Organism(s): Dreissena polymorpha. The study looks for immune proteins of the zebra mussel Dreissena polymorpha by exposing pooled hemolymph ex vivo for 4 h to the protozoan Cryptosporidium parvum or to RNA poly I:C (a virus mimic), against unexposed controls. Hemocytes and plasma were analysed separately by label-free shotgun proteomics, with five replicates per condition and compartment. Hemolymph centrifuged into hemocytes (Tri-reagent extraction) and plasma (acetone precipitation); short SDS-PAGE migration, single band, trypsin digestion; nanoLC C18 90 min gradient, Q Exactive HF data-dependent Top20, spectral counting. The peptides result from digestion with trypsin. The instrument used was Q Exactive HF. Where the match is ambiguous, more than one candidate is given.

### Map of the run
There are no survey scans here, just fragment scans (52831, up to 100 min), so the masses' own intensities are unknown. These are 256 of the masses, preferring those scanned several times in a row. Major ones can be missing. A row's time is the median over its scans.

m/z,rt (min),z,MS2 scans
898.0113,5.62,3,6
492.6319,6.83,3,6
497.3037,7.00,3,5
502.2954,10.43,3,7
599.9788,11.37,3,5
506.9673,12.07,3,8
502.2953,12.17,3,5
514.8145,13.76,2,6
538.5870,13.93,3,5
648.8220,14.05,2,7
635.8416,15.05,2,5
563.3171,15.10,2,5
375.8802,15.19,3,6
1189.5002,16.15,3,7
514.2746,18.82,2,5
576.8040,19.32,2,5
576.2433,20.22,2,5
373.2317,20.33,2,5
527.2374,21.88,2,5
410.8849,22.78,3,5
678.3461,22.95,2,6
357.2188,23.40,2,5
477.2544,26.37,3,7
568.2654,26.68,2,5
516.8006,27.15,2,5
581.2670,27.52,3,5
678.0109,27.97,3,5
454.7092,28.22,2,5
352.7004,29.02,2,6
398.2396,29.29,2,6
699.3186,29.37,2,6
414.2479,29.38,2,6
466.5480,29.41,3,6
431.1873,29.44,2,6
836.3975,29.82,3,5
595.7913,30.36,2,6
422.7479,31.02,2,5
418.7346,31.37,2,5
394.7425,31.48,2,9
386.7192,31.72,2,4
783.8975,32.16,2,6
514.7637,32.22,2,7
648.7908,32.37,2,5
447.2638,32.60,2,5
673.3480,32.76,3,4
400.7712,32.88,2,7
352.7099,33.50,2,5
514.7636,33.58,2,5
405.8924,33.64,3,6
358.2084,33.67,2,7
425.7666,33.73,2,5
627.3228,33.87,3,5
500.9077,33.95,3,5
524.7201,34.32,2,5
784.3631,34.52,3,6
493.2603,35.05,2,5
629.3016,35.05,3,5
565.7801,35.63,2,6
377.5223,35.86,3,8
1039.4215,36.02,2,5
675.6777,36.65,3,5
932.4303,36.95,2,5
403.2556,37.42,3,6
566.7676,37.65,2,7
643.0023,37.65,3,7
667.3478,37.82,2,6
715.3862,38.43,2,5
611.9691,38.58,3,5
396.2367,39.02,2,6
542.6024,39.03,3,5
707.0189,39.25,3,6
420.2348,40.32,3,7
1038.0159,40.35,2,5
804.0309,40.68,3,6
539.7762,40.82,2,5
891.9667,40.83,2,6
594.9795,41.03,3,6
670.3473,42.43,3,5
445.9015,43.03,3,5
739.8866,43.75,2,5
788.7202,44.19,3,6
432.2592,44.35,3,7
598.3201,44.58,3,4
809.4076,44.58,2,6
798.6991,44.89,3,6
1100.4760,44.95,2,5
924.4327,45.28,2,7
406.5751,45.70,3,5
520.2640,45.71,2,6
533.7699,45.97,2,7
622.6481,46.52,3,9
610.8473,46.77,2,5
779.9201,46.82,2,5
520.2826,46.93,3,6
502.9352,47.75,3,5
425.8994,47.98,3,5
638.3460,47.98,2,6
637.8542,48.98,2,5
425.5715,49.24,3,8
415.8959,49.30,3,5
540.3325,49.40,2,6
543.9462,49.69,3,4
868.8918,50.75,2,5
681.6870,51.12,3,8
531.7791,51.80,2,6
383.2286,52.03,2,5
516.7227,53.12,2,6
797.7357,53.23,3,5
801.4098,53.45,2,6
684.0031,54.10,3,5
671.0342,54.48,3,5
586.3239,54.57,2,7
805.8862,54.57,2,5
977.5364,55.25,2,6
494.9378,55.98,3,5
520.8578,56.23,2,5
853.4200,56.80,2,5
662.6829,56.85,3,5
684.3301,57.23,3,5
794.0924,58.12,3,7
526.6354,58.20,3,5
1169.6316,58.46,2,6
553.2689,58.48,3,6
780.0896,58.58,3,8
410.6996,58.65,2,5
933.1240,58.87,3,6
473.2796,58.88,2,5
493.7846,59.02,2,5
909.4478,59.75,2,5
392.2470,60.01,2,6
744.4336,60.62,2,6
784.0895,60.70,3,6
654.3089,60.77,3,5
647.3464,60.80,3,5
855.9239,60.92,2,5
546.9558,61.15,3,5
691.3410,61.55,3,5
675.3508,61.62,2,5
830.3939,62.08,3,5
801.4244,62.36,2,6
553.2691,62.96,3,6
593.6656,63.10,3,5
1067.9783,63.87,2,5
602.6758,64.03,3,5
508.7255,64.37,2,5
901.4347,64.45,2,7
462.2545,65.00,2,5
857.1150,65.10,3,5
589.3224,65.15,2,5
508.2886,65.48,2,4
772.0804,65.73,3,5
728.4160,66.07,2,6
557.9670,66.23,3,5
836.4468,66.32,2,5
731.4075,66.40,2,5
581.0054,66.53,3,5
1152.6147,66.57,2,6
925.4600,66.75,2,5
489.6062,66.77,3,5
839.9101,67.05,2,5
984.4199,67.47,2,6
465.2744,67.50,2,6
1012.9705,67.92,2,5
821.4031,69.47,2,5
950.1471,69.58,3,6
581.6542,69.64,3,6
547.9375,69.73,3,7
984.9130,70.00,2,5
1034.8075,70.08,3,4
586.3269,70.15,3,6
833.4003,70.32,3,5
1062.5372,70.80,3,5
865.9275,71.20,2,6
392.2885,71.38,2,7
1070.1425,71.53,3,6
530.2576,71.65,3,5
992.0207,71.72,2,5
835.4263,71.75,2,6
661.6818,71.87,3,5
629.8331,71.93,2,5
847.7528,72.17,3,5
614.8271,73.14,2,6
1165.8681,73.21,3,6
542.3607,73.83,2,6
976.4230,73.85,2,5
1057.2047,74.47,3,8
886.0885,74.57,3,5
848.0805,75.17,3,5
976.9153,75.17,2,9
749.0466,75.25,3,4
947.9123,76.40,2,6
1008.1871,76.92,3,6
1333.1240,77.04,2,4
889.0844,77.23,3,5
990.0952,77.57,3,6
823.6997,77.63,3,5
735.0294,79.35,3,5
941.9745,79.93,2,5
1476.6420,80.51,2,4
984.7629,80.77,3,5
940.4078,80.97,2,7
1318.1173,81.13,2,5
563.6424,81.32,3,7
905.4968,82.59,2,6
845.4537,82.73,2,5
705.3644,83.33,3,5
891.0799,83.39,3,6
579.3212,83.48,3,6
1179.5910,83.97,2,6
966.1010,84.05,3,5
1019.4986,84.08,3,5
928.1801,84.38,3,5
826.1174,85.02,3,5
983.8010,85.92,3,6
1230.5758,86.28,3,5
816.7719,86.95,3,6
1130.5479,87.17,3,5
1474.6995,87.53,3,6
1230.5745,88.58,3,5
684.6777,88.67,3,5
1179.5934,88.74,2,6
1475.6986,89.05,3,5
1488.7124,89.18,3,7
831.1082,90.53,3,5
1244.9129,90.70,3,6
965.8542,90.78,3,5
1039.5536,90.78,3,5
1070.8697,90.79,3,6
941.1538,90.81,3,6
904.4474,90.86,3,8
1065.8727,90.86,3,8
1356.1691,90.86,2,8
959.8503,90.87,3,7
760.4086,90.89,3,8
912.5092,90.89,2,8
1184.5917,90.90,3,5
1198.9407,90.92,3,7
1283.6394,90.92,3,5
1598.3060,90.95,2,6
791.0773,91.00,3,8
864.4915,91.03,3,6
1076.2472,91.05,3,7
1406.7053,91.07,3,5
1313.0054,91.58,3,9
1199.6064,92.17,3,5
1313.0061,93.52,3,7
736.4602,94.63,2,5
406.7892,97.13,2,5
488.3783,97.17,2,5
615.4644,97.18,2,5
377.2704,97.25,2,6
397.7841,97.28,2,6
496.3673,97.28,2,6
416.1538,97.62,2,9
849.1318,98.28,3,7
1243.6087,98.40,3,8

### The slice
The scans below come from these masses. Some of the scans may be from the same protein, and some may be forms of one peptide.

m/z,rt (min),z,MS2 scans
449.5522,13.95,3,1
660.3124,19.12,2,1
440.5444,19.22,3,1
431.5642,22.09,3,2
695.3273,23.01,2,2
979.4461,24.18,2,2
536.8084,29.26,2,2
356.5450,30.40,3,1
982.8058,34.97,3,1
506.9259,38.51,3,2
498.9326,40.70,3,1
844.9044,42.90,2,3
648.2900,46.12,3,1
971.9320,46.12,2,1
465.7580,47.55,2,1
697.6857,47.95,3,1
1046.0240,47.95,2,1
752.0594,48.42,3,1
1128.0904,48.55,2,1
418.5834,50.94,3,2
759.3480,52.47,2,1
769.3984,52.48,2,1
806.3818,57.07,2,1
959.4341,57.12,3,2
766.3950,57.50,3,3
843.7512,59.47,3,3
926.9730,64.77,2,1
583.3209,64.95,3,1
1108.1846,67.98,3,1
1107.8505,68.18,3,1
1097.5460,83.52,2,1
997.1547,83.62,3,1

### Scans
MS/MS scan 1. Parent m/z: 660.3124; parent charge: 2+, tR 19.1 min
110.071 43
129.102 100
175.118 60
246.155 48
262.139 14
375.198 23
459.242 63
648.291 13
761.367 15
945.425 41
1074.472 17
Peptide: GETDRLGTDEAR
Conf.: 0.99
Alternatives: none
Protein: Arpin (DPMN_094803, A0A9D4R299)
Annotated peaks:
mz,ion
175.118,y(1)+
246.155,y(2)+
375.198,y(3)+
459.242,y(8)++
648.291,y(6)+
945.425,b(9)+
1074.472,b(10)+

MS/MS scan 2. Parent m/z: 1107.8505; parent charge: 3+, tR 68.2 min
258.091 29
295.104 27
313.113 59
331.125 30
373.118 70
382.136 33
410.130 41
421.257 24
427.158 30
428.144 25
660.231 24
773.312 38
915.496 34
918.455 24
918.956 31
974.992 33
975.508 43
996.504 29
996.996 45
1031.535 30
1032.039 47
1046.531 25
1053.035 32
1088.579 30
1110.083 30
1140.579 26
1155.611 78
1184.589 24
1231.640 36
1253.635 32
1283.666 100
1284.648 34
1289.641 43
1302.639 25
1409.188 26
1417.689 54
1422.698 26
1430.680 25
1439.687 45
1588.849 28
Peptide: unknown

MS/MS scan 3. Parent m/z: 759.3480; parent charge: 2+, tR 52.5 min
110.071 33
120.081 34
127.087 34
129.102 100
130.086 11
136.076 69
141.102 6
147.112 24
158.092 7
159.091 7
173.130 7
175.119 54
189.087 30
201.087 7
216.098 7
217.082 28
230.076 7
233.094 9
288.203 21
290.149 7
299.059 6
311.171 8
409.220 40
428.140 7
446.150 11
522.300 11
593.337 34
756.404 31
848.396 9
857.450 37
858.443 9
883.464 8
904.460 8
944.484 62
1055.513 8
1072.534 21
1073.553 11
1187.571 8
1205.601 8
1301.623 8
Peptide: SENDQSTYAISFR
Conf.: 0.99
Alternatives: none
Protein: phosphoinositide phospholipase C (DPMN_174369, A0A9D4E664)
Annotated peaks:
mz,ion
120.081,F immonium
136.076,Y immonium
158.092,y(1)-NH3+
175.119,y(1)+
189.087,a(2)+
216.098,int. QS
217.082,b(2)+
230.076,int. ND
409.220,y(3)+
428.140,b(4)-H2O+
446.150,b(4)+
522.300,y(4)+
593.337,y(5)+
756.404,y(6)+
857.450,y(7)+
944.484,y(8)+
1055.513,y(9)-NH3+
1072.534,y(9)+
1187.571,y(10)+
1301.623,y(11)+

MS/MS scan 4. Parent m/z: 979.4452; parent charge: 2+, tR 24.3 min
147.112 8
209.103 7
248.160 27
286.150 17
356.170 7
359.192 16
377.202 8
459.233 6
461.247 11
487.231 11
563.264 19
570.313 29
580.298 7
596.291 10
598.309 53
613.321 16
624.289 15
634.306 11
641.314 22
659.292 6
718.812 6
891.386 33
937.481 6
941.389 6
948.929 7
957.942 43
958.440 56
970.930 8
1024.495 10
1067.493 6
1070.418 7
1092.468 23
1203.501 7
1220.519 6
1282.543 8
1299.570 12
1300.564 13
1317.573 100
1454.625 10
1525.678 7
Peptide: GGK[Carbamyl]FAHPQGGSPC[Carbamidomethyl]AGEETK
Conf.: 0.80
Alternatives: [Carbamyl]-GGKFAHPQGGSPC[Carbamidomethyl]AGEETK [0.05]
Protein: Uncharacterized protein (DPMN_089093, A0A9D4KVR5)
Annotated peaks (best match):
mz,ion
147.112,y(1)+
209.103,int. AH
248.160,y(2)+
286.150,b(3)+
356.170,int. FAH
359.192,y(3)-H2O+
377.202,y(3)+
487.231,b(5)-NH3+
563.264,y(5)+
613.321,a(6)+
624.289,b(6)-NH3+
634.306,y(6)+
641.314,b(6)+
659.292,y(13)++
718.812,y(14)-H2O++
891.386,y(8)+
970.930,p-NH3++
1067.493,b(11)+
1092.468,y(11)+
1203.501,y(12)-NH3+
1220.519,y(12)+
1299.570,y(13)-H2O+
1300.564,y(13)-H2O+ isotope
1317.573,y(13)+
1454.625,y(14)+
1525.678,y(15)+

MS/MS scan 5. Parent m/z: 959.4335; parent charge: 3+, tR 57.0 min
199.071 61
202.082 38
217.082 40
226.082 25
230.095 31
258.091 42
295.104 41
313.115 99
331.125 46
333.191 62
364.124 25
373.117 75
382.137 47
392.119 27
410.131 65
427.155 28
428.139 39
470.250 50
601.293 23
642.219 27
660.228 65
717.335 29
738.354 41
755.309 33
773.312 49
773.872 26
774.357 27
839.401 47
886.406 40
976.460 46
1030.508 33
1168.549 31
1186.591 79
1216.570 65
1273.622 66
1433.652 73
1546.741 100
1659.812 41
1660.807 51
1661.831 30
Peptide: GGSENPC[Carbamidomethyl]DGTEIILC[Carbamidomethyl]SPIHTHMHWK
Conf.: 0.99
Alternatives: none
Protein: Uncharacterized protein (DPMN_089093, A0A9D4KVR5)
Annotated peaks:
mz,ion
199.071,int. SE-H2O
202.082,b(3)+
217.082,int. SE
230.095,int. PC[Carbamidomethyl]-CO
258.091,int. PC[Carbamidomethyl]
313.115,b(4)-H2O+
331.125,b(4)+
333.191,y(2)+
373.117,int. PC[Carbamidomethyl]D
427.155,b(5)-H2O+
428.139,b(5)-NH3+
470.250,y(3)+
601.293,y(4)+
660.228,int. PC[Carbamidomethyl]DGTE
717.335,y(11)++
738.354,y(5)+
773.872,y(12)++
839.401,y(6)+
976.460,y(7)+
1030.508,y(17)++
1186.591,y(9)+
1216.570,y(20)++
1273.622,y(10)+
1433.652,y(11)+
1546.741,y(12)+
1659.812,y(13)+
1660.807,y(13)+ isotope

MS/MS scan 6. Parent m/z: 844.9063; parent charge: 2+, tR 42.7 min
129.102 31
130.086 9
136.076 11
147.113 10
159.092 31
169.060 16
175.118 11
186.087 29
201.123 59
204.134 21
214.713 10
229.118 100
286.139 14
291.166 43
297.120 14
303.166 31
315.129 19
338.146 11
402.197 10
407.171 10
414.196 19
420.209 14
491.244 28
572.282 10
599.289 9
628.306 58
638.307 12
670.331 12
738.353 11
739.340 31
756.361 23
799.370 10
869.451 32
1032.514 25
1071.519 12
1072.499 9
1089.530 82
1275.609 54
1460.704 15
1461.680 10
Peptide: VEGQWGYIQHAESGK
Conf.: 0.99
Alternatives: none
Protein: Uncharacterized protein (DPMN_089093, A0A9D4KVR5)
Annotated peaks:
mz,ion
129.102,y(1)-H2O+
130.086,y(1)-NH3+
136.076,Y immonium
147.113,y(1)+
159.092,W immonium
186.087,int. GQ
201.123,a(2)+
204.134,y(2)+
229.118,b(2)+
286.139,b(3)+
291.166,y(3)+
297.120,int. EGQ-H2O
315.129,int. EGQ
338.146,int. HAE
402.197,y(4)-H2O+
407.171,int. WGY
414.196,b(4)+
420.209,y(4)+
491.244,y(5)+
628.306,y(6)+
638.307,y(11)++
738.353,y(7)-H2O+
739.340,y(7)-NH3+
756.361,y(7)+
869.451,y(8)+
1032.514,y(9)+
1071.519,y(10)-H2O+
1072.499,y(10)-NH3+
1089.530,y(10)+
1275.609,y(11)+
1460.704,y(13)+

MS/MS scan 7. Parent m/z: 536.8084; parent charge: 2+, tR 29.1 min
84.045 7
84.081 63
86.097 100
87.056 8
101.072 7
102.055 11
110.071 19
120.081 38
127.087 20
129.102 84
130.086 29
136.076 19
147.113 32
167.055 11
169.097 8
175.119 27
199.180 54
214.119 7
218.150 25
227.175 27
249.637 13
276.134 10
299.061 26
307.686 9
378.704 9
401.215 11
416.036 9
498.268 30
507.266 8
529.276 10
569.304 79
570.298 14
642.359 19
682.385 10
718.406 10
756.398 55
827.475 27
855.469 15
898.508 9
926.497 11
Peptide: SGRDLINVAK
Conf.: 0.99
Alternatives: none
Protein: rRNA 2'-O-methyltransferase fibrillarin (DPMN_058230, A0A9D4HF98)
Annotated peaks:
mz,ion
84.081,K-NH3 immonium
86.097,L/I immonium
87.056,N immonium
129.102,y(1)-H2O+
130.086,y(1)-NH3+
147.113,y(1)+
218.150,y(2)+
378.704,b(7)++
529.276,b(5)+
642.359,b(6)+
756.398,b(7)+
827.475,a(8)+
855.469,b(8)+
898.508,a(9)+
926.497,b(9)+

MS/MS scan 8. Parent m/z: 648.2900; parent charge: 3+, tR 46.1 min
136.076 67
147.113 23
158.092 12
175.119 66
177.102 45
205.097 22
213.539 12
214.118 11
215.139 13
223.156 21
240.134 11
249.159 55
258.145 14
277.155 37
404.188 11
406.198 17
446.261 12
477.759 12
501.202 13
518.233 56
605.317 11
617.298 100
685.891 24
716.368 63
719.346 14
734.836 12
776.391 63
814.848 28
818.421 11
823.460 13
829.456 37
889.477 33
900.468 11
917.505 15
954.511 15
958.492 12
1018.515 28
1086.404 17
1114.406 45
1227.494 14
Peptide: GGSLC[Carbamidomethyl]SGNETELVVNNDR with a sodium ion in place of a proton (+21.982 Da) (unlocalised)
Conf.: 0.90
Alternatives: none
Protein: Uncharacterized protein (DPMN_089093, A0A9D4KVR5)
Annotated peaks:
mz,ion
158.092,y(1)-NH3+
175.119,y(1)+
214.118,int. VN
240.134,int. GSL-H2O
258.145,int. GSL
404.188,y(3)+
501.202,y(4)-NH3+
518.233,y(4)+
617.298,y(5)+
716.368,y(6)+
734.836,y(13)++
814.848,y(14)++
829.456,y(7)+
958.492,y(8)+
1114.406,b(11)+
1227.494,b(12)+

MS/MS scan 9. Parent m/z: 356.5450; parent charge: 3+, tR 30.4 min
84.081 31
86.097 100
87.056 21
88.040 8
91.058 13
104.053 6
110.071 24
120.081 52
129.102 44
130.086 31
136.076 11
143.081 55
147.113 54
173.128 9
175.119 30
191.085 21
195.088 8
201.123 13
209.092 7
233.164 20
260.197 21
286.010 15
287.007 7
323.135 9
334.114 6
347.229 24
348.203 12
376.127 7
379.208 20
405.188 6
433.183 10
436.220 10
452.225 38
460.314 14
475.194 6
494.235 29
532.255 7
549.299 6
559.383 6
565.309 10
Peptide: NTGHVVISIK
Conf.: 0.95
Alternatives: none
Protein: rRNA 2'-O-methyltransferase fibrillarin (DPMN_058230, A0A9D4HF98)
Annotated peaks:
mz,ion
84.081,K-NH3 immonium
86.097,L/I immonium
87.056,a(1)+
110.071,H immonium
129.102,y(1)-H2O+
130.086,y(1)-NH3+
147.113,y(1)+
260.197,y(2)+
347.229,y(3)+
460.314,y(4)+
559.383,y(5)+

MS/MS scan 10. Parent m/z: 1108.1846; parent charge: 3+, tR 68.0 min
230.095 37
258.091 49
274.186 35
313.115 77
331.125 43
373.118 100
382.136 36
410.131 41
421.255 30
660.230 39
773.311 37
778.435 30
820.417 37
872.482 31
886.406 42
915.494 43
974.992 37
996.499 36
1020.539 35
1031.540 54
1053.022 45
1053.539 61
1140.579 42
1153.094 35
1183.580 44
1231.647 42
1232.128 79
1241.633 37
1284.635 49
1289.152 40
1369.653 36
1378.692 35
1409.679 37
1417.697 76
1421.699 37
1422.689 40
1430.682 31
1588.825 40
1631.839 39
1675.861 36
Peptide: GGSENPC[Carbamidomethyl]DGTEIILC[Carbamidomethyl]SPIHT[Formyl]HM[Oxidation]HWKFVR
Conf.: 0.30
Alternatives: none
Protein: Uncharacterized protein (DPMN_089093, A0A9D4KVR5), if the peptide is right
Annotated peaks:
mz,ion
274.186,y(2)+
313.115,b(4)-H2O+
331.125,b(4)+
421.255,y(3)+
872.482,y(6)+
1053.539,y(16)++
1422.689,y(10)+
1430.682,y(23)-H2O++

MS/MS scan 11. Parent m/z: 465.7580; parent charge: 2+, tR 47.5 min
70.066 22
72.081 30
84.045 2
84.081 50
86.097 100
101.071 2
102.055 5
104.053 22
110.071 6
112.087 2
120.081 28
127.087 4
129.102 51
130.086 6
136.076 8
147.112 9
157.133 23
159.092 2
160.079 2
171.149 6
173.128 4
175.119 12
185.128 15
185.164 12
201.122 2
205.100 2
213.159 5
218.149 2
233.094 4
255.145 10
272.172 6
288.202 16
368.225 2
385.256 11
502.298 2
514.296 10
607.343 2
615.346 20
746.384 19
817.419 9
Peptide: LAMTELPR
Conf.: 0.99
Alternatives: none
Protein: Rho GTPase activating protein (DPMN_032732, A0A9D4RJ70)
Annotated peaks:
mz,ion
70.066,P immonium
84.045,E-H2O immonium
86.097,L/I immonium
102.055,E immonium
104.053,M immonium
112.087,R-NH3 immonium
157.133,a(2)+
175.119,y(1)+
185.128,b(2)+
205.100,int. MT-CO
233.094,int. MT
255.145,y(2)-NH3+
272.172,y(2)+
368.225,y(3)-NH3+
385.256,y(3)+
514.296,y(4)+
615.346,y(5)+
746.384,y(6)+
817.419,y(7)+

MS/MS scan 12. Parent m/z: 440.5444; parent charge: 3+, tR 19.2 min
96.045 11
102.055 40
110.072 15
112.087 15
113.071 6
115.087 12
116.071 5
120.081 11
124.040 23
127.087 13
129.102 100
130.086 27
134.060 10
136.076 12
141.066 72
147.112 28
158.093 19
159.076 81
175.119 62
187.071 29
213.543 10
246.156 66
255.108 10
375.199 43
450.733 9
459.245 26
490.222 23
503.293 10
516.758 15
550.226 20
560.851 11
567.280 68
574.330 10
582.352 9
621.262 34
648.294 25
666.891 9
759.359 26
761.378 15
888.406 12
Same neutral mass as scan 1, in a different charge state and at about the same time. Recurring here: scan 1's y(1)+, y(2)+, y(3)+, y(6)+ and y(8)++.
Peptide: GETDRLGTDEAR
Conf.: 0.99
Alternatives: none
Protein: Arpin (DPMN_094803, A0A9D4R299)
Annotated peaks:
mz,ion
102.055,E immonium
112.087,R-NH3 immonium
158.093,y(1)-NH3+
159.076,a(2)+
175.119,y(1)+
187.071,b(2)+
246.156,y(2)+
375.199,y(3)+
450.733,y(8)-NH3++
459.245,y(8)++
490.222,y(4)+
516.758,y(9)++
567.280,y(10)++
648.294,y(6)+
761.378,y(7)+

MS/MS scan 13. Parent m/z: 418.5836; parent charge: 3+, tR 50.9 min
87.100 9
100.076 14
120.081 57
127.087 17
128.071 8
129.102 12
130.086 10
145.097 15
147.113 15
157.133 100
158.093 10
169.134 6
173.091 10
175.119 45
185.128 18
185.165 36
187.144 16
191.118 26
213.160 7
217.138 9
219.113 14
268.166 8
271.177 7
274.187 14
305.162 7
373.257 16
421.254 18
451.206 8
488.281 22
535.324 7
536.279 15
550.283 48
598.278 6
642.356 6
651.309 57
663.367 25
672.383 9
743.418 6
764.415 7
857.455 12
Peptide: IVAINAHQFLK
Conf.: 0.99
Alternatives: none
Protein: rRNA 2'-O-methyltransferase fibrillarin (DPMN_058230, A0A9D4HF98)
Annotated peaks:
mz,ion
120.081,F immonium
129.102,y(1)-H2O+
130.086,y(1)-NH3+
147.113,y(1)+
185.165,a(2)+
213.160,b(2)+
268.166,y(4)++
451.206,int. NAHQ
535.324,y(4)+
672.383,y(5)+
743.418,y(6)+
857.455,y(7)+

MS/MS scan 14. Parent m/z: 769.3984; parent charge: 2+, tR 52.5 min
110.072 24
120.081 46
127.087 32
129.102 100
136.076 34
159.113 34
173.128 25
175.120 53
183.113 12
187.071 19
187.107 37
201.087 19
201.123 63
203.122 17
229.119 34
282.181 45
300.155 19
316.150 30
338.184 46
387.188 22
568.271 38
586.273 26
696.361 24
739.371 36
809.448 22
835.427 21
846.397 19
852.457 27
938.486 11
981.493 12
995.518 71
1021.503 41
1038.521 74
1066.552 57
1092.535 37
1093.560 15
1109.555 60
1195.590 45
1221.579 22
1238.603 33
Peptide: ISVEAGEIK[Carbamyl]TEYR
Conf.: 0.90
Alternatives: none
Protein: rRNA 2'-O-methyltransferase fibrillarin (DPMN_058230, A0A9D4HF98)
Annotated peaks:
mz,ion
136.076,Y immonium
159.113,int. SV-CO
173.128,a(2)+
175.120,y(1)+
183.113,b(2)-H2O+
187.071,int. GE
187.107,int. SV
201.087,int. EA
201.123,b(2)+
229.119,int. VE
282.181,b(3)-H2O+
300.155,int. VEA
316.150,int. SVE
338.184,y(2)+
387.188,int. SVEA
568.271,y(4)+
739.371,y(5)+
835.427,y(6)-NH3+
852.457,y(6)+
981.493,y(7)+
1021.503,y(8)-NH3+
1038.521,y(8)+
1092.535,y(9)-NH3+
1109.555,y(9)+
1221.579,y(10)-NH3+
1238.603,y(10)+

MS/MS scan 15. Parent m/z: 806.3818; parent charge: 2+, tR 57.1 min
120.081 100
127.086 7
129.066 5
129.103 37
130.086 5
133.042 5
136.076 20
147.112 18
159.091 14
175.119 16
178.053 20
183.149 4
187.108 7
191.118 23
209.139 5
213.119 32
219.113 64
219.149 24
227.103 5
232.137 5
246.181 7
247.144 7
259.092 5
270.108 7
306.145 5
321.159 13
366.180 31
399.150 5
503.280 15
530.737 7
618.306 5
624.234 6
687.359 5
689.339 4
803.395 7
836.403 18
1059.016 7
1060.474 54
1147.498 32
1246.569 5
Peptide: FAFVSPC[Carbamidomethyl]NAN[Deamidated]QEVK
Conf.: 0.98
Alternatives: none
Protein: Uncharacterized protein (DPMN_089093, A0A9D4KVR5)
Annotated peaks:
mz,ion
120.081,F immonium
129.103,y(1)-H2O+
130.086,y(1)-NH3+
133.042,C(cam) immonium
147.112,y(1)+
187.108,int. VS
191.118,a(2)+
219.113,b(2)+
219.149,int. FV-CO
246.181,y(2)+
247.144,int. FV
366.180,b(3)+
503.280,y(4)+
530.737,y(9)++
618.306,y(5)+
689.339,y(6)+
803.395,y(7)+
1060.474,y(9)+
1147.498,y(10)+
1246.569,y(11)+

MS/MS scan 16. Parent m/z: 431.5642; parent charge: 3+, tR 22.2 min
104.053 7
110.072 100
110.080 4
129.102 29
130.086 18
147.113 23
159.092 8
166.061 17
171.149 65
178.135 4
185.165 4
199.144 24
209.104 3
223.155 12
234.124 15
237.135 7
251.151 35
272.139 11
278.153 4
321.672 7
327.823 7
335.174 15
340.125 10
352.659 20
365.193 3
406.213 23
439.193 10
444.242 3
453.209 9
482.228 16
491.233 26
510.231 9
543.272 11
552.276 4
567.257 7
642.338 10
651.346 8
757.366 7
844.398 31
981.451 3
Peptide: VVLHSDVHAGMK
Conf.: 0.99
Alternatives: none
Protein: Uncharacterized protein (DPMN_089093, A0A9D4KVR5)
Annotated peaks:
mz,ion
104.053,M immonium
110.072,H immonium
129.102,y(1)-H2O+
130.086,y(1)-NH3+
147.113,y(1)+
171.149,a(2)+
199.144,b(2)+
209.104,int. HA
223.155,int. LH-CO
237.135,int. VH
251.151,int. LH
272.139,y(5)++
278.153,y(2)+
321.672,y(6)++
327.823,y(9)+++
335.174,y(3)+
340.125,int. HSD
365.193,int. VHAG
406.213,y(4)+
439.193,int. HSDV
444.242,b(8)++
453.209,int. LHSD
482.228,y(9)-H2O++
491.233,y(9)++
543.272,y(5)+
642.338,y(6)+
651.346,b(6)+
757.366,y(7)+
844.398,y(8)+
981.451,y(9)+

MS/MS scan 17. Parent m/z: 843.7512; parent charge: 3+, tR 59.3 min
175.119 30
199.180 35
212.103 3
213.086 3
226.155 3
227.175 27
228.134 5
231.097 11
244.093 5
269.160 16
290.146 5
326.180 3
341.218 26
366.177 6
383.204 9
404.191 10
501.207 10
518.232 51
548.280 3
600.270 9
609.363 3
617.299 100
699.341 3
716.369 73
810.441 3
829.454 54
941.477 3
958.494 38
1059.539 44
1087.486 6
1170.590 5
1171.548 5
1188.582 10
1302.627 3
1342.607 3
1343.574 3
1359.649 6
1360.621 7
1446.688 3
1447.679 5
Compared with scan 8, the neutral mass is about 586.38 Da heavier. Recurring here: scan 8's y(1)+, y(3)+, y(4)+, y(5)+, y(6)+, y(7)+ and y(8)+.
Peptide: IINPK[Carbamyl]GGSLC[Carbamidomethyl]SGNETELVVNNDR
Conf.: 0.90
Alternatives: none
Protein: Uncharacterized protein (DPMN_089093, A0A9D4KVR5)
Annotated peaks:
mz,ion
175.119,y(1)+
199.180,a(2)+
212.103,int. NP
213.086,int. ET-H2O
227.175,b(2)+
228.134,int. IN
231.097,int. ET
244.093,int. NE
269.160,int. PK[Carbamyl]
290.146,y(2)+
326.180,int. PK[Carbamyl]G
341.218,b(3)+
383.204,int. NPK[Carbamyl]
404.191,y(3)+
501.207,y(4)-NH3+
518.232,y(4)+
600.270,y(5)-NH3+
617.299,y(5)+
699.341,y(6)-NH3+
716.369,y(6)+
810.441,b(8)+
829.454,y(7)+
941.477,y(8)-NH3+
958.494,y(8)+
1059.539,y(9)+
1170.590,b(11)+
1171.548,y(10)-NH3+
1188.582,y(10)+
1302.627,y(11)+
1359.649,y(12)+
1446.688,y(13)+
1447.679,y(13)+ isotope

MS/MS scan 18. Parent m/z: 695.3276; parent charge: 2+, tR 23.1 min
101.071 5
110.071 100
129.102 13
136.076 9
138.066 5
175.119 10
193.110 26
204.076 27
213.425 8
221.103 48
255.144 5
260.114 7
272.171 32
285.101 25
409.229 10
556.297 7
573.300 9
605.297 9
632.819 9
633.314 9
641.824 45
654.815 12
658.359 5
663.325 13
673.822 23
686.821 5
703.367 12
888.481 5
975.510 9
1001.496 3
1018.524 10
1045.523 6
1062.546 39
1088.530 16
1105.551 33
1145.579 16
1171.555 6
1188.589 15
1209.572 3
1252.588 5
Peptide: HM[Oxidation]SSGK[Carbamyl]FFHPR
Conf.: 0.45
Alternatives: none
Protein: Uncharacterized protein (DPMN_089093, A0A9D4KVR5), if the peptide is right
Annotated peaks:
mz,ion
110.071,H immonium
175.119,y(1)+
221.103,b(2)-CH4SO+
255.144,y(2)-NH3+
272.171,y(2)+
285.101,b(2)+
409.229,y(3)+
556.297,y(4)+
663.325,p-CH4SO++
703.367,y(5)+
1001.496,y(8)-NH3+
1018.524,y(8)+
1088.530,y(9)-NH3+
1105.551,y(9)+
1188.589,y(10)-CH4SO+
1252.588,y(10)+

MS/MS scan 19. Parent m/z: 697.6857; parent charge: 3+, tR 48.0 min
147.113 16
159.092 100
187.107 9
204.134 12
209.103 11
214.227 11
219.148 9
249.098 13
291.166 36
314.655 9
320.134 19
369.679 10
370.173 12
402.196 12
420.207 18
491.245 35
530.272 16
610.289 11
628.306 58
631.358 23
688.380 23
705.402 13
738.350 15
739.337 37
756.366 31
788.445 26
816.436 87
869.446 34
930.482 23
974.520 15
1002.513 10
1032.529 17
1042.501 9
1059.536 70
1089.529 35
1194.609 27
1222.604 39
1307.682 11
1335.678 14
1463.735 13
Against scan 6, this peptide measures about 402.24 Da heavier. The peaks in common include scan 6's y(2)+, y(3)+, y(4)+, y(5)+, y(6)+, y(7)+, y(8)+ and y(10)+. Moved by the same mass: scan 6's b(2)+ to 631.358 (b(5)+ here), b(3)+ to 688.380 (b(6)+ here), b(4)+ to 816.436 (b(7)+ here).
Peptide: FVRVEGQWGYIQHAESGK
Conf.: 0.99
Alternatives: none
Protein: Uncharacterized protein (DPMN_089093, A0A9D4KVR5)
Annotated peaks:
mz,ion
147.113,y(1)+
159.092,W immonium
187.107,y(2)-NH3+
204.134,y(2)+
209.103,int. HA
219.148,a(2)+
291.166,y(3)+
314.655,y(6)++
369.679,y(7)-H2O++
370.173,y(7)-NH3++
402.196,y(4)-H2O+
420.207,y(4)+
491.245,y(5)+
530.272,b(9)++
610.289,y(6)-H2O+
628.306,y(6)+
631.358,b(5)+
688.380,b(6)+
738.350,y(7)-H2O+
739.337,y(7)-NH3+
756.366,y(7)+
788.445,a(7)+
816.436,b(7)+
869.446,y(8)+
974.520,a(8)+
1002.513,b(8)+
1042.501,b(9)-NH3+
1059.536,b(9)+
1089.529,y(10)+
1194.609,a(10)+
1222.604,b(10)+
1307.682,a(11)+
1335.678,b(11)+
1463.735,b(12)+

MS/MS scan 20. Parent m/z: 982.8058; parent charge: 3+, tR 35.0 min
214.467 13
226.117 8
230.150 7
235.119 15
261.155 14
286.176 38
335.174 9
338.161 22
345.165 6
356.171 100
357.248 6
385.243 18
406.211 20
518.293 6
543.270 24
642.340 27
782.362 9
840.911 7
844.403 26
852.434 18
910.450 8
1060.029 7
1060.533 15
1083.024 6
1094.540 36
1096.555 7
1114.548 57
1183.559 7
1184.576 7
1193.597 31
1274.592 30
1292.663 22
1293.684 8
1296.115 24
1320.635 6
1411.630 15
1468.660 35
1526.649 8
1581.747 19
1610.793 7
Against scan 16, the neutral mass is about 1653.72 Da heavier. Shared peaks include scan 16's y(3)+, y(4)+, y(5)+, y(6)+ and y(8)+.
Peptide: FAHPQGGSPC[Carbamidomethyl]AGEETKVVLHSDVHAGMK
Conf.: 0.90
Alternatives: none
Protein: Uncharacterized protein (DPMN_089093, A0A9D4KVR5)
Annotated peaks:
mz,ion
226.117,int. PQ
230.150,int. TK
235.119,int. HP
335.174,y(3)+
338.161,b(3)-H2O+
356.171,b(3)+
406.211,y(4)+
543.270,y(5)+
642.340,y(6)+
782.362,b(8)+
844.403,y(8)+
910.450,y(17)-NH3++
1083.024,y(20)++
1094.540,y(10)+
1183.559,y(23)++
1193.597,y(11)+
1292.663,y(12)+
1296.115,y(25)++
1526.649,b(15)+
Looks chimeric with: TAIVIGHC[Carbamidomethyl]PEGGQQGSLNK [z=2] - y(2)+ 261.155, b(3)+ 286.176, b(4)+ 385.243, y(5)+ 518.293, b(8)+ 852.434, y(11)+ 1114.548, b(13)+ 1320.635, y(13)+ 1411.630, y(14)+ 1468.660, y(15)+ 1581.747

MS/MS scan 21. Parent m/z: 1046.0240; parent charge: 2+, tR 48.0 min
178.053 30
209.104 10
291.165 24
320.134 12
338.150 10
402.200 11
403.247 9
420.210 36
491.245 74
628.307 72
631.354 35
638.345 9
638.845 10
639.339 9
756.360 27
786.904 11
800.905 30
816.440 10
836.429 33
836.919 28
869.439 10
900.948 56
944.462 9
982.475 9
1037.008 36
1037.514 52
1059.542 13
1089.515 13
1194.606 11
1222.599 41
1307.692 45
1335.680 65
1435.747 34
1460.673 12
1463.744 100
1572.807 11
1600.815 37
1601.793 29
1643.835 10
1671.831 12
Same neutral mass as scan 19, in a different charge state and at about the same time. Recurring here: scan 19's b(12)+, y(3)+, y(4)+, y(5)+, y(6)+, y(7)+, y(8)+ and y(10)+.
Peptide: FVRVEGQWGYIQHAESGK
Conf.: 0.99
Alternatives: none
Protein: Uncharacterized protein (DPMN_089093, A0A9D4KVR5)
Annotated peaks:
mz,ion
209.104,int. HA
291.165,y(3)+
402.200,y(4)-H2O+
403.247,b(3)+
420.210,y(4)+
491.245,y(5)+
628.307,y(6)+
631.354,b(5)+
756.360,y(7)+
800.905,b(13)++
816.440,b(7)+
836.429,b(14)++
869.439,y(8)+
900.948,b(15)++
944.462,b(16)++
1037.008,p-H2O++
1037.514,p-NH3++
1059.542,b(9)+
1089.515,y(10)+
1194.606,a(10)+
1222.599,b(10)+
1307.692,a(11)+
1335.680,b(11)+
1435.747,a(12)+
1460.673,y(13)+
1463.744,b(12)+
1572.807,a(13)+
1600.815,b(13)+
1643.835,a(14)+
1671.831,b(14)+

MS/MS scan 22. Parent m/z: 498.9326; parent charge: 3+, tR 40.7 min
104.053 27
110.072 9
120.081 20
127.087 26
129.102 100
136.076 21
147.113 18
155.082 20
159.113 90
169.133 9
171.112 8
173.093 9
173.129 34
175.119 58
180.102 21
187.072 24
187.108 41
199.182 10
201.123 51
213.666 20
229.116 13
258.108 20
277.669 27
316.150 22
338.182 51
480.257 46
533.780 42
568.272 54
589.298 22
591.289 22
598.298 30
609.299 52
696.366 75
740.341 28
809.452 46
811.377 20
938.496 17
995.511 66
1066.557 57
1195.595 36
Compared with scan 14, this peptide measures about 43.01 Da lighter. The peaks in common include scan 14's b(2)+, y(1)+, y(2)+ and y(4)+. Shifted by that mass: that scan's y(5)+ to 696.366, y(6)+ to 809.452, y(7)+ to 938.496, y(8)+ to 995.511, y(9)+ to 1066.557.
Peptide: ISVEAGEIKTEYR
Conf.: 0.99
Alternatives: none
Protein: rRNA 2'-O-methyltransferase fibrillarin (DPMN_058230, A0A9D4HF98)
Annotated peaks:
mz,ion
136.076,Y immonium
159.113,int. SV-CO
173.129,a(2)+
175.119,y(1)+
187.072,int. GE
187.108,int. SV
201.123,b(2)+
229.116,int. VE
258.108,int. EAG
316.150,int. SVE
338.182,y(2)+
533.780,y(9)++
568.272,y(4)+
589.298,y(10)-H2O++
598.298,y(10)++
696.366,y(5)+
809.452,y(6)+
938.496,y(7)+
995.511,y(8)+
1066.557,y(9)+
1195.595,y(10)+
Looks chimeric with: TPGKEAVAMESFAR [z=3] - y(4)+ 480.257, y(5)+ 609.299, y(6)+ 740.341, y(7)+ 811.377

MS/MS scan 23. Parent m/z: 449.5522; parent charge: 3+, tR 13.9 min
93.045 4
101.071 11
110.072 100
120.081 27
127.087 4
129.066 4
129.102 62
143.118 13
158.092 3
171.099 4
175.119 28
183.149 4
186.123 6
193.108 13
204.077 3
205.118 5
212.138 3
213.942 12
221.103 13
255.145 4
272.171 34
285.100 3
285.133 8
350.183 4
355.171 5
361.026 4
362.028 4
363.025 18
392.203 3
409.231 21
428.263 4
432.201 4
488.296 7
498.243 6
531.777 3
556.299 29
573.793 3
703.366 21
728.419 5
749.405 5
Peptide: HM[Oxidation]SSGKFFHPR
Conf.: 0.99
Alternatives: none
Protein: Uncharacterized protein (DPMN_089093, A0A9D4KVR5)
Annotated peaks:
mz,ion
110.072,H immonium
120.081,F immonium
158.092,y(1)-NH3+
175.119,y(1)+
186.123,int. GK
205.118,y(3)++
221.103,b(2)-CH4SO+
255.145,y(2)-NH3+
272.171,y(2)+
285.100,b(2)+
285.133,int. FH
392.203,y(3)-NH3+
409.231,y(3)+
432.201,int. FFH
531.777,y(9)++
556.299,y(4)+
703.366,y(5)+

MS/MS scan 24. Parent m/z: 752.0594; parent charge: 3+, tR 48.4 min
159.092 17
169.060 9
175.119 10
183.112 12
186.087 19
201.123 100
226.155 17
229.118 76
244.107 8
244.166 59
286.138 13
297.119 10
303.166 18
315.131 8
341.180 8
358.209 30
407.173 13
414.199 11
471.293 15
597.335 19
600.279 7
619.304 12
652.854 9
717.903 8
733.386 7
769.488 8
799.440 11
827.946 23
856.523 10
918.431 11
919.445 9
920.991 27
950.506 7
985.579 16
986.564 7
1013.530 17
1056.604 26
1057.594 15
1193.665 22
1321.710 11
Compared with scan 6, the neutral mass is about 565.36 Da heavier. Shared peaks include that scan's b(2)+, b(3)+ and b(4)+. Moved by the same mass: that scan's y(2)+ to 769.488 (y(7)+ here), y(3)+ to 856.523 (y(8)+ here), y(4)+ to 985.579 (y(9)+ here), y(5)+ to 1056.604 (y(10)+ here), y(6)+ to 1193.665 (y(11)+ here).
Peptide: VEGQWGYIQHAESGKIINPK
Conf.: 0.99
Alternatives: none
Protein: Uncharacterized protein (DPMN_089093, A0A9D4KVR5)
Annotated peaks:
mz,ion
159.092,W immonium
186.087,int. GQ
201.123,a(2)+
226.155,y(2)-H2O+
229.118,b(2)+
244.107,int. WG
244.166,y(2)+
286.138,b(3)+
297.119,int. EGQ-H2O
315.131,int. EGQ
341.180,y(3)-NH3+
358.209,y(3)+
407.173,int. WGY
414.199,b(4)+
471.293,y(4)+
597.335,y(11)++
600.279,b(5)+
652.854,y(12)-NH3++
717.903,y(13)++
769.488,y(7)+
799.440,y(14)++
827.946,y(15)++
856.523,y(8)+
920.991,y(16)++
985.579,y(9)+
1013.530,y(18)++
1056.604,y(10)+
1193.665,y(11)+
1321.710,y(12)+

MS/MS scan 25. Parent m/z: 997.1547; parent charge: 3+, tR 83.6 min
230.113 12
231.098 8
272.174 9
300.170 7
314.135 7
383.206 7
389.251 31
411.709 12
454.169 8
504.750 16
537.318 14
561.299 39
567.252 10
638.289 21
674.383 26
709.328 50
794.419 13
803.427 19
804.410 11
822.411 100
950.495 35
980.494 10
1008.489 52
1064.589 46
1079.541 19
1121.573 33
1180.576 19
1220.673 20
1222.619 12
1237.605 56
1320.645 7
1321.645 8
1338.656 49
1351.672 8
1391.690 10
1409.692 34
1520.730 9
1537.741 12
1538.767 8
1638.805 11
Peptide: HGGSDLAALWLTETQATGTEFELGDTLR
Conf.: 0.99
Alternatives: none
Protein: Arpin (DPMN_094803, A0A9D4R299)
Annotated peaks:
mz,ion
230.113,int. TQ
231.098,int. TE
272.174,int. LW-CO
300.170,int. LW
389.251,y(3)+
411.709,b(9)++
454.169,b(5)+
504.750,b(10)++
561.299,y(5)+
567.252,b(6)+
638.289,b(7)+
674.383,y(6)+
709.328,b(8)+
794.419,a(9)+
803.427,y(7)+
822.411,b(9)+
950.495,y(8)+
980.494,a(10)+
1008.489,b(10)+
1079.541,y(9)+
1121.573,b(11)+
1180.576,y(10)+
1222.619,b(12)+
1237.605,y(11)+
1320.645,y(12)-H2O+
1321.645,y(12)-H2O+ isotope
1338.656,y(12)+
1351.672,b(13)+
1391.690,y(13)-H2O+
1409.692,y(13)+
1520.730,y(14)-NH3+
1537.741,y(14)+
1638.805,y(15)+

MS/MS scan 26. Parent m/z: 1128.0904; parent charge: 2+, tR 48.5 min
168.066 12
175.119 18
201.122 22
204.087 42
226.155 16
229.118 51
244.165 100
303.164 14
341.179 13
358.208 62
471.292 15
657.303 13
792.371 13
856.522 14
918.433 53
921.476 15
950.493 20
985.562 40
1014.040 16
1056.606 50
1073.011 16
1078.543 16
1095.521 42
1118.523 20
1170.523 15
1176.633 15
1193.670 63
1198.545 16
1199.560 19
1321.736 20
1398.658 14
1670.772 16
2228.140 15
Peptide: VEGQWGYIQHAESGKIINPK picked at isotope +1
Conf.: 0.98
Alternatives: none
Protein: Uncharacterized protein (DPMN_089093, A0A9D4KVR5)
Annotated peaks:
mz,ion
201.122,a(2)+
226.155,y(2)-H2O+
229.118,b(2)+
244.165,y(2)+
341.179,y(3)-NH3+
358.208,y(3)+
471.292,y(4)+
657.303,b(6)+
856.522,y(8)+
985.562,y(9)+
1056.606,y(10)+
1176.633,y(11)-NH3+
1193.670,y(11)+
1198.545,b(10)+
1321.736,y(12)+
1398.658,b(12)+
1670.772,b(15)+

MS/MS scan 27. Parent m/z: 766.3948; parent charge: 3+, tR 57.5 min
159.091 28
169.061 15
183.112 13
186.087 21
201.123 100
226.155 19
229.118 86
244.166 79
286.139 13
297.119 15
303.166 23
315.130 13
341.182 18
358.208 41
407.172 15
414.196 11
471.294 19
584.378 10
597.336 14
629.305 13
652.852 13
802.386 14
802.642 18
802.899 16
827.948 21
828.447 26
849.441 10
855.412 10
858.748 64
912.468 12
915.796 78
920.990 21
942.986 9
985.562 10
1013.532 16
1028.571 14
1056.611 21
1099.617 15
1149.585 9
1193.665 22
Peptide: unassigned

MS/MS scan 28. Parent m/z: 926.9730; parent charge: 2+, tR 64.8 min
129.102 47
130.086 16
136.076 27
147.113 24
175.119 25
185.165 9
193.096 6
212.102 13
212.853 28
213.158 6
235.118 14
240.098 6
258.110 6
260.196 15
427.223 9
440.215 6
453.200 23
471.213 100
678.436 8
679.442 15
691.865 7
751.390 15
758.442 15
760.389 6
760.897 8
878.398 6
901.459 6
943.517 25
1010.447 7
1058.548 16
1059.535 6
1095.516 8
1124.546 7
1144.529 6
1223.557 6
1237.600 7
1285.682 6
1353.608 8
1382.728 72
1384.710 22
Peptide: WFHPNIDGQGAEQLLK
Conf.: 0.99
Alternatives: none
Protein: protein-tyrosine-phosphatase (DPMN_168457, A0A9D4F5L8)
Annotated peaks:
mz,ion
129.102,y(1)-H2O+
130.086,y(1)-NH3+
147.113,y(1)+
212.102,int. PN
235.118,int. HP
240.098,int. EQ-H2O
258.110,int. EQ
260.196,y(2)+
440.215,int. PNID
453.200,b(3)-H2O+
471.213,b(3)+
691.865,y(13)++
751.390,y(14)-H2O++
758.442,y(7)+
760.389,y(14)++
760.897,y(14)++ isotope
943.517,y(9)+
1058.548,y(10)+
1095.516,b(9)+
1223.557,b(11)+
1285.682,y(12)+
1382.728,y(13)+

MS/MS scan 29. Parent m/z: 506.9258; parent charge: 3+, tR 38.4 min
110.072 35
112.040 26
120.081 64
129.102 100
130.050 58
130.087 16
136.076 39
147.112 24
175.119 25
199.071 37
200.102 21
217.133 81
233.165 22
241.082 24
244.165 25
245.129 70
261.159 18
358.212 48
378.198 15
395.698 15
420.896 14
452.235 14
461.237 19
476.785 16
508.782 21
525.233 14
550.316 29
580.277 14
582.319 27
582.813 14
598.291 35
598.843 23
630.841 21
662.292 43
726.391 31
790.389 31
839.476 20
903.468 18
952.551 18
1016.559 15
Peptide: [Acetyl]-SEPFLIKHM[Oxidation]SSGK
Conf.: 0.99
Alternatives: none
Protein: Uncharacterized protein (DPMN_089093, A0A9D4KVR5)
Annotated peaks:
mz,ion
110.072,H immonium
120.081,F immonium
129.102,y(1)-H2O+
130.050,b(1)+
130.087,y(1)-NH3+
147.112,y(1)+
217.133,int. PF-CO
233.165,int. FL-CO
241.082,b(2)-H2O+
245.129,int. PF
261.159,int. FL
358.212,int. PFL
378.198,y(4)+
395.698,y(7)++
420.896,y(11)+++
452.235,y(8)++
461.237,y(5)-CH4SO+
476.785,y(9)-CH4SO++
508.782,y(9)++
525.233,y(5)+
550.316,y(10)-CH4SO++
582.319,y(10)++
598.291,b(5)-H2O+
598.843,y(11)-CH4SO++
630.841,y(11)++
662.292,y(6)+
726.391,y(7)-CH4SO+
790.389,y(7)+
839.476,b(7)-H2O+
903.468,y(8)+
952.551,y(9)-CH4SO+
1016.559,y(9)+

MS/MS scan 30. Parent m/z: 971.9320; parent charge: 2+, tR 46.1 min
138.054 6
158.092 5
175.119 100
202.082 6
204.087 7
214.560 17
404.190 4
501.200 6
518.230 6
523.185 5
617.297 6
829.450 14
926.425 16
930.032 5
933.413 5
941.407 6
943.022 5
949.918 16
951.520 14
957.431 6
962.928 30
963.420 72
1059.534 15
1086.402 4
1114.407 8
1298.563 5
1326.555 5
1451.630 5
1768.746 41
Peptide: GGSLC[Carbamidomethyl]SGNETELVVNNDR, carrying a sodium ion in place of a proton (+21.982 Da) at an undetermined site
Conf.: 0.40
Alternatives: none
Protein: Uncharacterized protein (DPMN_089093, A0A9D4KVR5), if the peptide is right
Annotated peaks:
mz,ion
158.092,y(1)-NH3+
175.119,y(1)+
202.082,b(3)+
404.190,y(3)+
501.200,y(4)-NH3+
518.230,y(4)+
617.297,y(5)+
829.450,y(7)+
962.928,p-H2O++
963.420,p-NH3++
1059.534,y(9)+
1114.407,b(11)+
1298.563,a(13)+
1326.555,b(13)+
1451.630,y(13)-NH3+
1768.746,b(17)+

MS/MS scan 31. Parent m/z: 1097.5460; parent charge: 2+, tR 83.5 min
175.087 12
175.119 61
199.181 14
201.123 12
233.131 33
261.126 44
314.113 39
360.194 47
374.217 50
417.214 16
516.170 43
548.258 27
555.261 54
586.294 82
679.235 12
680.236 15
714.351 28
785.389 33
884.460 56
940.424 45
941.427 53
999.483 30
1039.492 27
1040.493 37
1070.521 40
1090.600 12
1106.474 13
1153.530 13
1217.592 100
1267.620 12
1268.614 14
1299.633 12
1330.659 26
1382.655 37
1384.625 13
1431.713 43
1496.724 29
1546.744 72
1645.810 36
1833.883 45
Peptide: M[Oxidation]LVGMVDTIFADVAQPDQAR picked at isotope +1
Conf.: 0.99
Alternatives: none
Protein: rRNA 2'-O-methyltransferase fibrillarin (DPMN_058230, A0A9D4HF98)
Annotated peaks:
mz,ion
175.119,y(1)+
233.131,a(2)+
261.126,b(2)+
360.194,b(3)+
374.217,y(3)+
417.214,b(4)+
548.258,b(5)+
586.294,y(5)+
714.351,y(6)+
785.389,y(7)+
884.460,y(8)+
999.483,y(9)+
1070.521,y(10)+
1217.592,y(11)+
1330.659,y(12)+
1431.713,y(13)+
1546.744,y(14)+
1645.810,y(15)+
1833.883,y(17)+

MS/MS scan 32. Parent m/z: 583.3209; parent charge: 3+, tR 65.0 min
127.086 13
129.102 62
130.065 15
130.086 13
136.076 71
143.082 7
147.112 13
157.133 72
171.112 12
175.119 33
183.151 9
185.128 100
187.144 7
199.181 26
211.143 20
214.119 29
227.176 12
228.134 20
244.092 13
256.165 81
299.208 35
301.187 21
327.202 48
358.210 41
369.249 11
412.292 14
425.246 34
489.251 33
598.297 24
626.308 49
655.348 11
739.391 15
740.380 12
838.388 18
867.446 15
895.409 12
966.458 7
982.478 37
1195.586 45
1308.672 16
Peptide: LAAAILGGVDQIHMGPGK
Conf.: 0.99
Alternatives: none
Protein: rRNA 2'-O-methyltransferase fibrillarin (DPMN_058230, A0A9D4HF98)
Annotated peaks:
mz,ion
129.102,y(1)-H2O+
130.086,y(1)-NH3+
143.082,int. AA
147.112,y(1)+
157.133,a(2)+
171.112,int. LG
185.128,b(2)+
199.181,int. IL-CO
214.119,int. AAA
227.176,int. IL
228.134,int. LGG
244.092,int. DQ
256.165,b(3)+
299.208,a(4)+
301.187,y(3)+
327.202,b(4)+
358.210,y(4)+
369.249,int. AAIL
489.251,y(5)+
598.297,y(12)++
626.308,y(6)+
739.391,y(7)+
867.446,y(8)+
982.478,y(9)+
1195.586,y(12)+
1308.672,y(13)+

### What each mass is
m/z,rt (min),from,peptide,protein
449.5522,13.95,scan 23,HM[Oxidation]SSGKFFHPR,Uncharacterized protein (A0A9D4KVR5)
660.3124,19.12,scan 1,GETDRLGTDEAR,Arpin (A0A9D4R299)
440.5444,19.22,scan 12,GETDRLGTDEAR,Arpin (A0A9D4R299)
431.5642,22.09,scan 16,VVLHSDVHAGMK,Uncharacterized protein (A0A9D4KVR5)
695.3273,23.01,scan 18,HM[Oxidation]SSGK[Carbamyl]FFHPR (only a guess),"Uncharacterized protein (A0A9D4KVR5), if the peptide is right"
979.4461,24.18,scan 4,GGK[Carbamyl]FAHPQGGSPC[Carbamidomethyl]AGEETK (site uncertain),Uncharacterized protein (A0A9D4KVR5)
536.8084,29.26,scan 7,SGRDLINVAK,rRNA 2'-O-methyltransferase fibrillarin (A0A9D4HF98)
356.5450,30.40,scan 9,NTGHVVISIK,rRNA 2'-O-methyltransferase fibrillarin (A0A9D4HF98)
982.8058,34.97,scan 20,FAHPQGGSPC[Carbamidomethyl]AGEETKVVLHSDVHAGMK,Uncharacterized protein (A0A9D4KVR5)
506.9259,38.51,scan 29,[Acetyl]-SEPFLIKHM[Oxidation]SSGK,Uncharacterized protein (A0A9D4KVR5)
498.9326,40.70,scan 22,ISVEAGEIKTEYR,rRNA 2'-O-methyltransferase fibrillarin (A0A9D4HF98)
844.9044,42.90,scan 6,VEGQWGYIQHAESGK,Uncharacterized protein (A0A9D4KVR5)
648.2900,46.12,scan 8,GGSLC[Carbamidomethyl]SGNETELVVNNDR with a sodium ion in place of a proton (+21.982 Da); the site is not settled,Uncharacterized protein (A0A9D4KVR5)
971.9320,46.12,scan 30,"GGSLC[Carbamidomethyl]SGNETELVVNNDR and a sodium ion in place of a proton (+21.982 Da), position not fixed by the fragments (only a guess)","Uncharacterized protein (A0A9D4KVR5), if the peptide is right"
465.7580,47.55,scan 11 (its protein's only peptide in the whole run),LAMTELPR,Rho GTPase activating protein (A0A9D4RJ70) (rests on one peptide)
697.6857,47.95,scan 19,FVRVEGQWGYIQHAESGK,Uncharacterized protein (A0A9D4KVR5)
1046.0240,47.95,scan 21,FVRVEGQWGYIQHAESGK,Uncharacterized protein (A0A9D4KVR5)
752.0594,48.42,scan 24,VEGQWGYIQHAESGKIINPK,Uncharacterized protein (A0A9D4KVR5)
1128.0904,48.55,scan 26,VEGQWGYIQHAESGKIINPK picked at isotope +1,Uncharacterized protein (A0A9D4KVR5)
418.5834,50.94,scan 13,IVAINAHQFLK,rRNA 2'-O-methyltransferase fibrillarin (A0A9D4HF98)
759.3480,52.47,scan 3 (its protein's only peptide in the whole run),SENDQSTYAISFR,phosphoinositide phospholipase C (A0A9D4E664) (rests on one peptide)
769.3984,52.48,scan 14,ISVEAGEIK[Carbamyl]TEYR,rRNA 2'-O-methyltransferase fibrillarin (A0A9D4HF98)
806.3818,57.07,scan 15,FAFVSPC[Carbamidomethyl]NAN[Deamidated]QEVK,Uncharacterized protein (A0A9D4KVR5)
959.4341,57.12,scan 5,GGSENPC[Carbamidomethyl]DGTEIILC[Carbamidomethyl]SPIHTHMHWK,Uncharacterized protein (A0A9D4KVR5)
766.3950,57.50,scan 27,not assigned,-
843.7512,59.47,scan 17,IINPK[Carbamyl]GGSLC[Carbamidomethyl]SGNETELVVNNDR,Uncharacterized protein (A0A9D4KVR5)
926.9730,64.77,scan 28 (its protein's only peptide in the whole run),WFHPNIDGQGAEQLLK,protein-tyrosine-phosphatase (A0A9D4F5L8) (rests on one peptide)
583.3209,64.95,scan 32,LAAAILGGVDQIHMGPGK,rRNA 2'-O-methyltransferase fibrillarin (A0A9D4HF98)
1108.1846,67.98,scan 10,GGSENPC[Carbamidomethyl]DGTEIILC[Carbamidomethyl]SPIHT[Formyl]HM[Oxidation]HWKFVR (only a guess),"Uncharacterized protein (A0A9D4KVR5), if the peptide is right"
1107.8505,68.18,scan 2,not assigned,-
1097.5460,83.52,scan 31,M[Oxidation]LVGMVDTIFADVAQPDQAR picked at isotope +1,rRNA 2'-O-methyltransferase fibrillarin (A0A9D4HF98)
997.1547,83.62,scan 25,HGGSDLAALWLTETQATGTEFELGDTLR,Arpin (A0A9D4R299)

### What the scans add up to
- Scans 1, 12 and 25: 2 peptides of Arpin (DPMN_094803, A0A9D4R299). These scans cover residues 134-145 and 160-187 of its 249 residues.
- Scans 4, 5, 6, 8, 15, 16, 17, 19, 20, 21, 23, 24, 26 and 29: 12 peptides of Uncharacterized protein (DPMN_089093, A0A9D4KVR5). These scans cover residues 2-85 and 104-148 of its 150 residues. Scans 10, 18 and 30 may belong here too.
- Scans 7, 9, 13, 14, 22, 31 and 32: 6 peptides of rRNA 2'-O-methyltransferase fibrillarin (DPMN_058230, A0A9D4HF98). These scans cover residues 150-162, 171-188, 223-232 and 252-292 of its 346 residues.